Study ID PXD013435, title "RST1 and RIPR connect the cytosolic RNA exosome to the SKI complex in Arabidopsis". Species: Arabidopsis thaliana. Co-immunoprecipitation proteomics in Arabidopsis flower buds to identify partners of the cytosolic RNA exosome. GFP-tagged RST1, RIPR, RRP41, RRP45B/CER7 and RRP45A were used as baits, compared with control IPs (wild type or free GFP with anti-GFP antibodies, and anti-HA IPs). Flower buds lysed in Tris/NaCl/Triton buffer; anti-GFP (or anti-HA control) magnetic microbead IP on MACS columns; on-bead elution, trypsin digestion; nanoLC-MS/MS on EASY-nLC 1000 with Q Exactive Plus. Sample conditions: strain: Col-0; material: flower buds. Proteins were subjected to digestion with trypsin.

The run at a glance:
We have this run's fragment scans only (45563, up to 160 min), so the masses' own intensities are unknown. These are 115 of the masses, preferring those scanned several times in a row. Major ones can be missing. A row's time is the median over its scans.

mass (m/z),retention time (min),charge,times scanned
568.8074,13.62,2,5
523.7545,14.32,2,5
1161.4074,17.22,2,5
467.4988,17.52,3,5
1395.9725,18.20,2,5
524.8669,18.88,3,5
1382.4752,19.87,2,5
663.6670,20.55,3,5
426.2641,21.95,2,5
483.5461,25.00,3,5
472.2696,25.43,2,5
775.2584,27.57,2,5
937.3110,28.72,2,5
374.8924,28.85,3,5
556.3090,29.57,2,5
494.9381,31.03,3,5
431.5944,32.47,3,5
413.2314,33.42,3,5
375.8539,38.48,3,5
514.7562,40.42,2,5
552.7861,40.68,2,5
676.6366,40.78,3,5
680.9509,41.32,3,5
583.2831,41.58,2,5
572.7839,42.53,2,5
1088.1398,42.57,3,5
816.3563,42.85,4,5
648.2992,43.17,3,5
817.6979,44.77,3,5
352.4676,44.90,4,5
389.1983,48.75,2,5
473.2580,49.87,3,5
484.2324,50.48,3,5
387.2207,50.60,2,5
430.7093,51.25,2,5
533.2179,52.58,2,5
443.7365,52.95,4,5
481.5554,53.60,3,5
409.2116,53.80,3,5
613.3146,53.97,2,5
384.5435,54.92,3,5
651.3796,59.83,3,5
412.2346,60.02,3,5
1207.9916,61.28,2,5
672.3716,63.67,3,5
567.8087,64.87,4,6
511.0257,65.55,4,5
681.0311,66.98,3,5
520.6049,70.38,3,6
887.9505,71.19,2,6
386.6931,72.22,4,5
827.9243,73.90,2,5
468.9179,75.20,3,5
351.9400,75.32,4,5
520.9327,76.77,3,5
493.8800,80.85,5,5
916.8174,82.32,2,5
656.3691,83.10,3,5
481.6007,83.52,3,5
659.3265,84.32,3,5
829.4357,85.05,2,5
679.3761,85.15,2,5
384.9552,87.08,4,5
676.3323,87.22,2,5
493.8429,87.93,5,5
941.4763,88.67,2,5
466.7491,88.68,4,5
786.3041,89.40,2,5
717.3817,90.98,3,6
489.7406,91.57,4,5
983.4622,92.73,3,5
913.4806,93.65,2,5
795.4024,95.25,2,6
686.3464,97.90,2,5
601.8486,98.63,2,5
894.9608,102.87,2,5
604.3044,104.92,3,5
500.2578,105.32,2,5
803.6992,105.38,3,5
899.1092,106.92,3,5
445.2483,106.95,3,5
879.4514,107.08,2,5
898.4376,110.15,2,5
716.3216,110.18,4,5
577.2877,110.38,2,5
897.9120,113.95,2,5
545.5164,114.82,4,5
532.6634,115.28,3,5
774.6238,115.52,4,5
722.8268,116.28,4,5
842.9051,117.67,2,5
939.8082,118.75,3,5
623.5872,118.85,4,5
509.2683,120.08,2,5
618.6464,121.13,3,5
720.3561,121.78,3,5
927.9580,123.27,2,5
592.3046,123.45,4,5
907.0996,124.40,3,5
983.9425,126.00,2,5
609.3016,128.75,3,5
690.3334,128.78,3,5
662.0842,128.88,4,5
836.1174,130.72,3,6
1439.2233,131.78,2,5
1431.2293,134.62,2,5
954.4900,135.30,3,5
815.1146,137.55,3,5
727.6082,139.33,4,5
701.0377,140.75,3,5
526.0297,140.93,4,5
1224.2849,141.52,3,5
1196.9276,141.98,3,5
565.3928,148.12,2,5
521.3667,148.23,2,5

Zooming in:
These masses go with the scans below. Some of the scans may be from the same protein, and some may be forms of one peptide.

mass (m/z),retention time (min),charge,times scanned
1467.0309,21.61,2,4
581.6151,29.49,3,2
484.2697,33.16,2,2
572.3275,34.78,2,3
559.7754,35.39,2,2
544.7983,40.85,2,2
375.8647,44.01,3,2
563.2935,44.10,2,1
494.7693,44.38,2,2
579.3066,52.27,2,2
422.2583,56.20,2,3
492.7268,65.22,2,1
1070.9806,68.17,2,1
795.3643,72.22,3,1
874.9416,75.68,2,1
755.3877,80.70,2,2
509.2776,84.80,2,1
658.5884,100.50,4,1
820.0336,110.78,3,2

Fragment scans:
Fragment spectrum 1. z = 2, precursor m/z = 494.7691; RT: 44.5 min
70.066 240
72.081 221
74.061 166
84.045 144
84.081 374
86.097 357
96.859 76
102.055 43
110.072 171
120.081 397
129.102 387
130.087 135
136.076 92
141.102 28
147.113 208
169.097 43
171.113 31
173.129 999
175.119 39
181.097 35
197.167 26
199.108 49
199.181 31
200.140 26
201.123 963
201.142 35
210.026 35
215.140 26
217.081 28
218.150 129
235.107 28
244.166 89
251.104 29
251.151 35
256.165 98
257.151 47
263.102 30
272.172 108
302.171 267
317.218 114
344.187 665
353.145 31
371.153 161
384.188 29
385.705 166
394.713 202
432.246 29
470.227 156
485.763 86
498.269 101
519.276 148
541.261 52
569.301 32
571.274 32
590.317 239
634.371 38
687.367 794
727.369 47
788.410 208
Suggested sequence: SLTPASDVAK
Assignment confidence: high, 99%
Lower-ranked matches: none
Interpreted peaks:
173.129,a2
201.123,b2
687.367,y7
344.187,y7²⁺
129.102,y1-H2O
84.081,imm K-NH3
86.097,imm L/I
302.171,b3
70.066,imm P
590.317,y6
72.081,imm V
147.113,y1
788.410,y8
394.713,y8²⁺
74.061,imm T
385.705,y8-H2O²⁺
371.153,internal PASD
470.227,internal PASDV
519.276,y5
130.087,y1-NH3
218.150,y2
317.218,y3
485.763,prec-H2O²⁺
541.261,internal PASDVA
199.108,internal TP
169.097,internal PA
181.097,internal TP-H2O
171.113,internal VA
432.246,y4
141.102,internal PA-CO
215.140,internal LT
200.140,y2-H2O

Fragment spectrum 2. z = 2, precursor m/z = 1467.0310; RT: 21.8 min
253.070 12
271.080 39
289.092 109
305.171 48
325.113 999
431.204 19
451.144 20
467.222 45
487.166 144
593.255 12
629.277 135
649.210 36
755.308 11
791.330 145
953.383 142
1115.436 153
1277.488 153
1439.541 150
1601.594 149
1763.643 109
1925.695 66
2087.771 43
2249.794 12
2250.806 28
Suggested sequence: unknown

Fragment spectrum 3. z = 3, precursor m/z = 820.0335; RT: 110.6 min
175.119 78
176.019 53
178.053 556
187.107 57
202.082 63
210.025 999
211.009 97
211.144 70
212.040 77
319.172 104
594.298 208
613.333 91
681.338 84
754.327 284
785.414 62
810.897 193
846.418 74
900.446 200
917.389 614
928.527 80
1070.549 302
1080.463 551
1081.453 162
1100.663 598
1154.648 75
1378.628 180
Suggested sequence: not identified

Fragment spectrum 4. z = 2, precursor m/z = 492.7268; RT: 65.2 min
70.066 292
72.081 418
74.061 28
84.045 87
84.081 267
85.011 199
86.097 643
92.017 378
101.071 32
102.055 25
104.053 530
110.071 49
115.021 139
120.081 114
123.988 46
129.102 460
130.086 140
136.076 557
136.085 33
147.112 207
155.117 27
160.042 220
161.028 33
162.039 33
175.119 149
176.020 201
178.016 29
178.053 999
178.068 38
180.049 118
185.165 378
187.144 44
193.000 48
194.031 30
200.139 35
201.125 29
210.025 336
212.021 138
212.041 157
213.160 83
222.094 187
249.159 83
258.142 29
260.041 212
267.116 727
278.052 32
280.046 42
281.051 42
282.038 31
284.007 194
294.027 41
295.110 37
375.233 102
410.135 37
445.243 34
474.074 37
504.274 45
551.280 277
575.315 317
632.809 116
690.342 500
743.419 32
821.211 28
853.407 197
Suggested sequence: MYDAESLR
Assignment confidence: high, 99%
Lower-ranked matches: none
Interpreted peaks:
267.116,a2
86.097,imm L/I
136.076,imm Y
104.053,imm M
690.342,y6
575.315,y5
853.407,y7
175.119,y1
375.233,y3
84.045,imm E-H2O
504.274,y4
295.110,b2
410.135,b3
102.055,imm E

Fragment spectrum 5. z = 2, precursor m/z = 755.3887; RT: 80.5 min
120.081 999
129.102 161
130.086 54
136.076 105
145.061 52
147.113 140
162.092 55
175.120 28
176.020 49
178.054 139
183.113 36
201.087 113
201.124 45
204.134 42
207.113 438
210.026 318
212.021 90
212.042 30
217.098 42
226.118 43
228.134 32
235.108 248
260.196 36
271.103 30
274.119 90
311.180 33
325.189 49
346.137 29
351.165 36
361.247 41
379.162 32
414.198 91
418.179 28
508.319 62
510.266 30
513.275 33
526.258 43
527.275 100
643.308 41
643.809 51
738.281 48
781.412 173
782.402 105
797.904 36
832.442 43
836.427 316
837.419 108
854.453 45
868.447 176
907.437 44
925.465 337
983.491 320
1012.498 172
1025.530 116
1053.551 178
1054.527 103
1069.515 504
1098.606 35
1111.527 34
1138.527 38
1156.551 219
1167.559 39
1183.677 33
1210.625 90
Suggested sequence: EAVNIFPEKGSYR
Assignment confidence: fairly high, 95%
Lower-ranked matches: none
Interpreted peaks:
120.081,imm F
983.491,y8
836.427,y7
201.087,b2
136.076,imm Y
527.275,b5
414.198,b4
1210.625,y10
175.120,y1

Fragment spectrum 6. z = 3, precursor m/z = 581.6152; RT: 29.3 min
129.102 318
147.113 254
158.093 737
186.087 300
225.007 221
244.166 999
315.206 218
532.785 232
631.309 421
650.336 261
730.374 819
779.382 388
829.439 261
Suggested sequence: NAEENNNKVVNSDAPK
Assignment confidence: high, 99%
Lower-ranked matches: none
Interpreted peaks:
244.166,y2
730.374,y7
158.093,a2
631.309,y6
779.382,y14²⁺
129.102,y1-H2O
186.087,b2
650.336,y12²⁺
829.439,y8
147.113,y1
315.206,y3

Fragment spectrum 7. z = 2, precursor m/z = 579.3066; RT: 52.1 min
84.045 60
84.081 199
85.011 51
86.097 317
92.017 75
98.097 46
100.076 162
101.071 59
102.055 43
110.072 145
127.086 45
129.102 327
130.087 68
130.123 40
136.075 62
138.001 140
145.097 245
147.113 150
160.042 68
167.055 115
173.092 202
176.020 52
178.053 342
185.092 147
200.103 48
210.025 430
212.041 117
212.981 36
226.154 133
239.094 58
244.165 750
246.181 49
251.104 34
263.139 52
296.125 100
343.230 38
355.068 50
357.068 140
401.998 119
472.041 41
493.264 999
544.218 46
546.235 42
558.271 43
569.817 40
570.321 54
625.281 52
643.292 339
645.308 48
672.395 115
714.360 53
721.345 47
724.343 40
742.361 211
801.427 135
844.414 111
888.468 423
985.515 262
Suggested sequence: ATPSETEVVPK
Assignment confidence: high, 99%
Lower-ranked matches: none
Interpreted peaks:
493.264,y9²⁺
244.165,y2
888.468,y8
643.292,internal PSETEV
129.102,y1-H2O
985.515,y9
145.097,a2
173.092,b2
84.081,imm K-NH3
147.113,y1
185.092,internal PS
801.427,y7
226.154,y2-H2O
672.395,y6
130.087,y1-NH3
84.045,imm E-H2O
102.055,imm E
343.230,y3

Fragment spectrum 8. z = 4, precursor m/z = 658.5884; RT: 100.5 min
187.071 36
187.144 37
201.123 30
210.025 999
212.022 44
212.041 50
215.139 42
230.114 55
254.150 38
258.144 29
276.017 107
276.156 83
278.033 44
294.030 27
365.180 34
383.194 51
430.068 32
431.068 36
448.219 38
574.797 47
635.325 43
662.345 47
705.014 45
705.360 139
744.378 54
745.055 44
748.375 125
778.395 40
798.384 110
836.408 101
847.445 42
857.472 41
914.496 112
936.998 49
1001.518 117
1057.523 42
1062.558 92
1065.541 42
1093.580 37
Suggested sequence: EGLTTQEGEDRIQIFGPNKLEEK
Assignment confidence: fairly high, 90%
Lower-ranked matches: none
Interpreted peaks:
705.360,b19³⁺
1001.518,y17²⁺
914.496,y8
276.156,y2
744.378,y19³⁺
383.194,b4-H2O
936.998,y16²⁺
1065.541,y18²⁺
1057.523,b19²⁺
857.472,y7
254.150,y6³⁺
187.071,b2
258.144,y2-H2O

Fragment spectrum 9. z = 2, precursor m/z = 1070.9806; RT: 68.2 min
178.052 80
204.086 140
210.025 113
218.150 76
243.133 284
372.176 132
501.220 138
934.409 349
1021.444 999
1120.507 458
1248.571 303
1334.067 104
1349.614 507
Suggested sequence: LEEEYQTQVSGTDQEADAK
Assignment confidence: high, 99%
Lower-ranked matches: none
Interpreted peaks:
1021.444,b8
1349.614,y13
1120.507,b9
934.409,y9
1248.571,y12
243.133,b2
501.220,b4
372.176,b3
218.150,y2

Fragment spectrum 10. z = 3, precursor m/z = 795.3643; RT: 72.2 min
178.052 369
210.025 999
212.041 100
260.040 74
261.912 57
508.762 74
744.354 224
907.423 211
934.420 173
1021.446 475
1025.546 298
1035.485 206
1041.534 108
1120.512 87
Suggested sequence: SRLEEEYQTQVSGTDQEADAK
Assignment confidence: fairly high, 90%
Lower-ranked matches: none
Interpreted peaks:
1021.446,y10
744.354,b6
907.423,b7
1035.485,b8
934.420,y9
1120.512,y11

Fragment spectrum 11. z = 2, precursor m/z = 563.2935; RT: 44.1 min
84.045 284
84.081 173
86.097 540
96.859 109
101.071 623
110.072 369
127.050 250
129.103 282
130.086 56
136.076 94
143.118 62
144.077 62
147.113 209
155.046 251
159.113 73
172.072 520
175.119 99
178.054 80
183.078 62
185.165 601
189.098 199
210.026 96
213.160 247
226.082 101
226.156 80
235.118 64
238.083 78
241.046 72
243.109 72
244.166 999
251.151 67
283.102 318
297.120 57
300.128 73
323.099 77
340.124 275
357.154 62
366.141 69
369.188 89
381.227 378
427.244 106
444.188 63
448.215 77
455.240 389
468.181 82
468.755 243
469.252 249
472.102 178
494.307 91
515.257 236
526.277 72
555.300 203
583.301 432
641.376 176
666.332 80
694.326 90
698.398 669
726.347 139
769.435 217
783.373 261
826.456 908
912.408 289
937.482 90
Suggested sequence: GNQGAGFLHPK
Assignment confidence: high, 99%
Lower-ranked matches: none
Interpreted peaks:
244.166,y2
826.456,y8
698.398,y6
101.071,imm Q
86.097,imm L/I
172.072,b2
455.240,internal GFLH
381.227,y3
110.072,imm H
283.102,b3-NH3
84.045,imm Q-NH3
129.103,y1-H2O
340.124,b4-NH3
155.046,b2-NH3
469.252,y9-NH3²⁺
769.435,y7
147.113,y1
641.376,y5
84.081,imm K-NH3
494.307,y4
937.482,y9-NH3
468.181,b6-NH3
226.156,y2-H2O
300.128,b3
243.109,internal NQ
251.151,internal LH
235.118,internal HP
144.077,a2
357.154,b4
130.086,y1-NH3

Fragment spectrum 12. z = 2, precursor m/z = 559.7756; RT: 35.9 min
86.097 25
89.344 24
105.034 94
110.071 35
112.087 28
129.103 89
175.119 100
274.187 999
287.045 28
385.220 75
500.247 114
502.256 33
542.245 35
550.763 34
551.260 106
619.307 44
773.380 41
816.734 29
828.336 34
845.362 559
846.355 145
Suggested sequence: RLDDETDVR
Assignment confidence: high, 99%
Lower-ranked matches: none
Interpreted peaks:
274.187,y2
845.362,b7
500.247,b4
551.260,prec-NH3²⁺
175.119,y1
385.220,b3
619.307,y5
828.336,b7-NH3
112.087,imm R-NH3
86.097,imm L/I

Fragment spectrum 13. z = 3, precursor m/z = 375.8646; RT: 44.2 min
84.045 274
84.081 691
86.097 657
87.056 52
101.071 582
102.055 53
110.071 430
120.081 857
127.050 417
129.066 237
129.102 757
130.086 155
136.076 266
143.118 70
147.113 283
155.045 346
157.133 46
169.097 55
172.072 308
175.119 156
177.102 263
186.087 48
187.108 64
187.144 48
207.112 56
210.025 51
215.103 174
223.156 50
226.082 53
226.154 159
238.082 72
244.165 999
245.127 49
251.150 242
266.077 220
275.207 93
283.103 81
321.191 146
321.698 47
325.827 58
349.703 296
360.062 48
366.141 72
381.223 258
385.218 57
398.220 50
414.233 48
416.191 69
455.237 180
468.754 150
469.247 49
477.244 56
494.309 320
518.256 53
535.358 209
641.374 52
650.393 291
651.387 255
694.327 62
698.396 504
Same neutral mass as scan 11, at another charge and at about the same time. The peaks in common include scan 11's b2, y1, y2, y3, y4, y5 and y6.
Suggested sequence: GNQGAGFLHPK
Assignment confidence: high, 99%
Lower-ranked matches: none
Interpreted peaks:
244.165,y2
120.081,imm F
129.102,y1-H2O
84.081,imm K-NH3
86.097,imm L/I
101.071,imm Q
698.396,y6
110.071,imm H
155.045,b2-NH3
494.309,y4
172.072,b2
349.703,y6²⁺
147.113,y1
84.045,imm Q-NH3
381.223,y3
251.150,internal LH
129.066,internal GA
455.237,internal GFLH
226.154,y2-H2O
130.086,y1-NH3
321.191,y5²⁺
283.103,b3-NH3
385.218,y7²⁺
87.056,imm N
641.374,y5
223.156,internal LH-CO
398.220,internal FLH
469.247,y9-NH3²⁺
186.087,internal QG

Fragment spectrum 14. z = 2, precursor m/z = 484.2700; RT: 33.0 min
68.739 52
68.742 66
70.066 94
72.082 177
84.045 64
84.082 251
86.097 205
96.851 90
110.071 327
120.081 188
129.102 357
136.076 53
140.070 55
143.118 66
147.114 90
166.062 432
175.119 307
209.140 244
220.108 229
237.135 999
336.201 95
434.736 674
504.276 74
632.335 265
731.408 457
Suggested sequence: VHVQSIER
Assignment confidence: high, 99%
Lower-ranked matches: none
Interpreted peaks:
237.135,b2
434.736,y7²⁺
731.408,y6
110.071,imm H
175.119,y1
632.335,y5
209.140,a2
86.097,imm L/I
72.082,imm V
336.201,b3
504.276,y4
84.045,imm E-H2O

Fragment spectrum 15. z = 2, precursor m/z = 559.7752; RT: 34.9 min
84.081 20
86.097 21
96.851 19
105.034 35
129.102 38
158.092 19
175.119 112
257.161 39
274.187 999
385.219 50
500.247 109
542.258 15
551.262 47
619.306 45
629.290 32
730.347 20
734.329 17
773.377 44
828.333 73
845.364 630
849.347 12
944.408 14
The same precursor as scan 12. The peaks in common include that scan's b3, b4, b7, y1, y2 and y5.
Suggested sequence: RLDDETDVR
Assignment confidence: high, 99%
Lower-ranked matches: none
Interpreted peaks:
274.187,y2
845.364,b7
175.119,y1
500.247,b4
828.333,b7-NH3
385.219,b3
551.262,prec-NH3²⁺
619.306,y5
257.161,y2-NH3
629.290,b5
86.097,imm L/I
158.092,y1-NH3
734.329,y6

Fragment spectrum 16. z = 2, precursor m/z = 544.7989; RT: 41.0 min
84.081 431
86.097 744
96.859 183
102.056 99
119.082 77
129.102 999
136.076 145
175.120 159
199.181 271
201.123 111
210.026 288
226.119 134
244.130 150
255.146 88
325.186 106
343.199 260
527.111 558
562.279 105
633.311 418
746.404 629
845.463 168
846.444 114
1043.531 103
Suggested sequence: DKVIANAAMR
Assignment confidence: fairly high, 95%
Lower-ranked matches: none
Interpreted peaks:
86.097,imm L/I
746.404,y7
84.081,imm K-NH3
633.311,y6
343.199,b3
845.463,y8
175.120,y1
244.130,b2
226.119,b2-H2O
325.186,b3-H2O
562.279,y5

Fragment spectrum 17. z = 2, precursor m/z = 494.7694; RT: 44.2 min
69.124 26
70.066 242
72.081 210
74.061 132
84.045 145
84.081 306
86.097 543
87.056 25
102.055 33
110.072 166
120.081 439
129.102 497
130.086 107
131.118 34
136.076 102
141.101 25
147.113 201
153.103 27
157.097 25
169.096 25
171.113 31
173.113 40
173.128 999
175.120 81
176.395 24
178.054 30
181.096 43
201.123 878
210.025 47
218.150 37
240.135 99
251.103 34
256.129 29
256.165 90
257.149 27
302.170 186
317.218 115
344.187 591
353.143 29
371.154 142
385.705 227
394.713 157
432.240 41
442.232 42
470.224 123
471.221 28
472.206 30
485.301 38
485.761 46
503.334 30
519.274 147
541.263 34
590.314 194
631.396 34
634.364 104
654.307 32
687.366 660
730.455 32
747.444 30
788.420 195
The same precursor as scan 1 and at about the same time. The peaks in common include that scan's y2, y3, y5, y6, y7, y7²⁺, y8 and y8²⁺.
Suggested sequence: SLTPASDVAK
Assignment confidence: high, 99%
Lower-ranked matches: none
Interpreted peaks:
173.128,a2
201.123,b2
687.366,y7
344.187,y7²⁺
86.097,imm L/I
129.102,y1-H2O
84.081,imm K-NH3
70.066,imm P
385.705,y8-H2O²⁺
72.081,imm V
147.113,y1
788.420,y8
590.314,y6
302.170,b3
394.713,y8²⁺
519.274,y5
371.154,internal PASD
74.061,imm T
470.224,internal PASDV
317.218,y3
130.086,y1-NH3
485.761,prec-H2O²⁺
218.150,y2
541.263,internal PASDVA
654.307,b7-H2O
171.113,internal VA
256.129,internal PAS
169.096,internal PA
141.101,internal PA-CO

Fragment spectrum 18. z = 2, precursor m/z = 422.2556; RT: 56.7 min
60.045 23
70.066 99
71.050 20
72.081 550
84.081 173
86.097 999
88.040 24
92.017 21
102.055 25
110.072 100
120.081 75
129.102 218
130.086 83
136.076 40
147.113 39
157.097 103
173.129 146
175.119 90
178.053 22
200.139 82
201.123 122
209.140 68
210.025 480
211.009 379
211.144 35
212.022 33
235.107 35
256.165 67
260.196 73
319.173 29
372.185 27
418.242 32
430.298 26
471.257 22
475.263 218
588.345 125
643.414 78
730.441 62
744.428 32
Suggested sequence: VGVIGVGSR
Assignment confidence: high, 99%
Lower-ranked matches: none
Interpreted peaks:
86.097,imm L/I
72.081,imm V
129.102,a2
475.263,y5
588.345,y6
157.097,b2
175.119,y1
256.165,b3
418.242,y4
319.173,y3
60.045,imm S

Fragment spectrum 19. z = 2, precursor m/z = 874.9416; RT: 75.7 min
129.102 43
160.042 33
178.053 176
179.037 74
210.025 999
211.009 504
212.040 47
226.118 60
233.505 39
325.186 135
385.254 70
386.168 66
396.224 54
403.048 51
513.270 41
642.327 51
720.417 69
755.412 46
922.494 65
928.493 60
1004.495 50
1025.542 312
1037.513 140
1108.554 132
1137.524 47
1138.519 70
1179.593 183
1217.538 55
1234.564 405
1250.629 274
Suggested sequence: AAQDIAAADMAPTHPIR
Assignment confidence: high, 99%
Lower-ranked matches: none
Interpreted peaks:
1250.629,y12
1179.593,y11
1037.513,y9
1108.554,y10
385.254,y3
720.417,y6
386.168,b4
922.494,y8

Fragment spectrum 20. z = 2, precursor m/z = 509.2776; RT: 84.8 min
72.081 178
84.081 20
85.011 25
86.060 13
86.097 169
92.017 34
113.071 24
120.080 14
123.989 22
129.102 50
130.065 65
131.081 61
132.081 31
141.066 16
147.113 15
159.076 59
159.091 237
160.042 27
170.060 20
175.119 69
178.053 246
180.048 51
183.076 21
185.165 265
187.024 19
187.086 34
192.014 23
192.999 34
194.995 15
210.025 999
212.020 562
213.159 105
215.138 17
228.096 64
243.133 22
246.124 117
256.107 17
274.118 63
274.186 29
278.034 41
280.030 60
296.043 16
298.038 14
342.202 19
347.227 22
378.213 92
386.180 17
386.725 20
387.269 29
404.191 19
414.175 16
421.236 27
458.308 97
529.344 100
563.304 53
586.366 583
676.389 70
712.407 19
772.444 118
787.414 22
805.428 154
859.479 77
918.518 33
Suggested sequence: ASSWGAALVR
Assignment confidence: high, 99%
Lower-ranked matches: none
Interpreted peaks:
586.366,y6
159.091,imm W
72.081,imm V
86.097,imm L/I
772.444,y7
529.344,y5
458.308,y4
378.213,y7-NH3²⁺
859.479,y8
175.119,y1
228.096,b3-H2O
131.081,a2
159.076,b2
387.269,y3
274.186,y2
421.236,y8-H2O²⁺
386.725,y7²⁺
386.180,internal WGAA
414.175,b4-H2O
141.066,b2-H2O

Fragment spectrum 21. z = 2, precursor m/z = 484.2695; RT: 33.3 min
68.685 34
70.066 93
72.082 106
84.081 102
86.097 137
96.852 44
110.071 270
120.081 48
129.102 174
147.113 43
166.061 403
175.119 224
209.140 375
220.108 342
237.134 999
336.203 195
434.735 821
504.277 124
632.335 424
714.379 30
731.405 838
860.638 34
Same precursor as scan 14 and at about the same time. The peaks in common include scan 14's b2, b3, y1, y4, y5, y6 and y7²⁺.
Suggested sequence: VHVQSIER
Assignment confidence: high, 99%
Lower-ranked matches: none
Interpreted peaks:
237.134,b2
731.405,y6
434.735,y7²⁺
632.335,y5
209.140,a2
110.071,imm H
175.119,y1
336.203,b3
86.097,imm L/I
504.277,y4
72.082,imm V
714.379,y6-NH3

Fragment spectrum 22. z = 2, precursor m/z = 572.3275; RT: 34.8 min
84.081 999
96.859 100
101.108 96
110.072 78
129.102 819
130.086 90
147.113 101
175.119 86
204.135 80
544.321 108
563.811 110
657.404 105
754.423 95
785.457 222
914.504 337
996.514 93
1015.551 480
Suggested sequence: KTEQLQQIR
Assignment confidence: high, 99%
Lower-ranked matches: none
Interpreted peaks:
84.081,imm K-NH3
1015.551,y8
914.504,y7
785.457,y6
563.811,prec-NH3²⁺
544.321,y4
657.404,y5
101.108,a1
175.119,y1

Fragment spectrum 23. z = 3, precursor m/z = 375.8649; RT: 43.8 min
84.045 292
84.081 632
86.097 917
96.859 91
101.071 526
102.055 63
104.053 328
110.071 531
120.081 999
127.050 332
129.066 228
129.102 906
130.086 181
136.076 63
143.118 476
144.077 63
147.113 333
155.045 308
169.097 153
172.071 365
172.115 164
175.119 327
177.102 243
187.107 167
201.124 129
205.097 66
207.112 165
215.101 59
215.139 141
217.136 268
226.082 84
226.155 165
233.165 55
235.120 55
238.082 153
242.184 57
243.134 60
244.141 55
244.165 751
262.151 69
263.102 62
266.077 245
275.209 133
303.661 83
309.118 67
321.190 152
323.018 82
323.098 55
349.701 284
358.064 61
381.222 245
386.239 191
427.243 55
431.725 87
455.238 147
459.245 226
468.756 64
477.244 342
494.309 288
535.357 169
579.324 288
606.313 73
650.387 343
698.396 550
Same neutral mass as scan 11, at another charge and at about the same time. The peaks in common include that scan's b2, y1, y2, y3, y4 and y6.
Suggested sequence: GNQGAGFLHPK
Assignment confidence: high, 99%
Lower-ranked matches: none
Interpreted peaks:
120.081,imm F
86.097,imm L/I
129.102,y1-H2O
244.165,y2
84.081,imm K-NH3
698.396,y6
110.071,imm H
101.071,imm Q
172.071,b2
147.113,y1
155.045,b2-NH3
84.045,imm Q-NH3
494.309,y4
349.701,y6²⁺
381.222,y3
130.086,y1-NH3
226.155,y2-H2O
321.190,y5²⁺
455.238,internal GFLH
144.077,a2

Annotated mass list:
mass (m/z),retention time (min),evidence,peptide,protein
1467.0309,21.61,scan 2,unknown,-
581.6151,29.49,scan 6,NAEENNNKVVNSDAPK,PPI1
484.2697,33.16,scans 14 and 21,VHVQSIER,At2g48060/At2g48040/At2g48050
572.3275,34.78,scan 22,KTEQLQQIR,At2g48060/At2g48040/At2g48050
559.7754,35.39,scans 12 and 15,RLDDETDVR,VHA-G3
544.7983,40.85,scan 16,DKVIANAAMR,PPI1
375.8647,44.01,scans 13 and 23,GNQGAGFLHPK,At2g48060/At2g48040/At2g48050
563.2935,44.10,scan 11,GNQGAGFLHPK,At2g48060/At2g48040/At2g48050
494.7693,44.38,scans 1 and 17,SLTPASDVAK,At2g48060/At2g48040/At2g48050
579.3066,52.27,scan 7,ATPSETEVVPK,PPI1
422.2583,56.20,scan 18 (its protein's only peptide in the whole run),VGVIGVGSR,PUMP5 (rests on one peptide)
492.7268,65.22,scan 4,MYDAESLR,VHA-c''1 (or a close relative)
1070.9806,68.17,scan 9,LEEEYQTQVSGTDQEADAK,VHA-G3
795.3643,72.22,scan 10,SRLEEEYQTQVSGTDQEADAK,VHA-G3
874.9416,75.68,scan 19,AAQDIAAADMAPTHPIR,GRF6
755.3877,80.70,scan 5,EAVNIFPEKGSYR,AHA2
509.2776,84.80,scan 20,ASSWGAALVR,VHA-c''1 (or a close relative)
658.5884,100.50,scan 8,EGLTTQEGEDRIQIFGPNKLEEK,AHA2
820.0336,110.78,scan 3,unknown,-

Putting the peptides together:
- Scans 1, 11, 13, 14, 17, 21, 22 and 23: 4 peptides of Piezo-type mechanosensitive ion channel homolog (At2g48060/At2g48040/At2g48050, F4IN58). These scans cover residues 964-974, 1359-1367, 1833-1840 and 1871-1880 of its 2462 residues.
- Scans 4 and 20: 2 peptides of V-type proton ATPase subunit c''1 (VHA-c''1, Q9SZY7). These scans cover residues 10-19 and 99-106 of its 180 residues. Each could also come from a close relative.
- Scans 5 and 8: 2 peptides of ATPase 2, plasma membrane-type (AHA2, P19456). These scans cover residues 31-53 and 889-901 of its 948 residues.
- Scans 6, 7 and 16: 3 peptides of Proton pump-interactor 1 (PPI1, O23144). These scans cover residues 49-64, 218-227 and 398-408 of its 612 residues.
- Scans 9, 10, 12 and 15: 3 peptides of V-type proton ATPase subunit G3 (VHA-G3, Q9SZH0). These scans cover residues 51-80 of its 108 residues.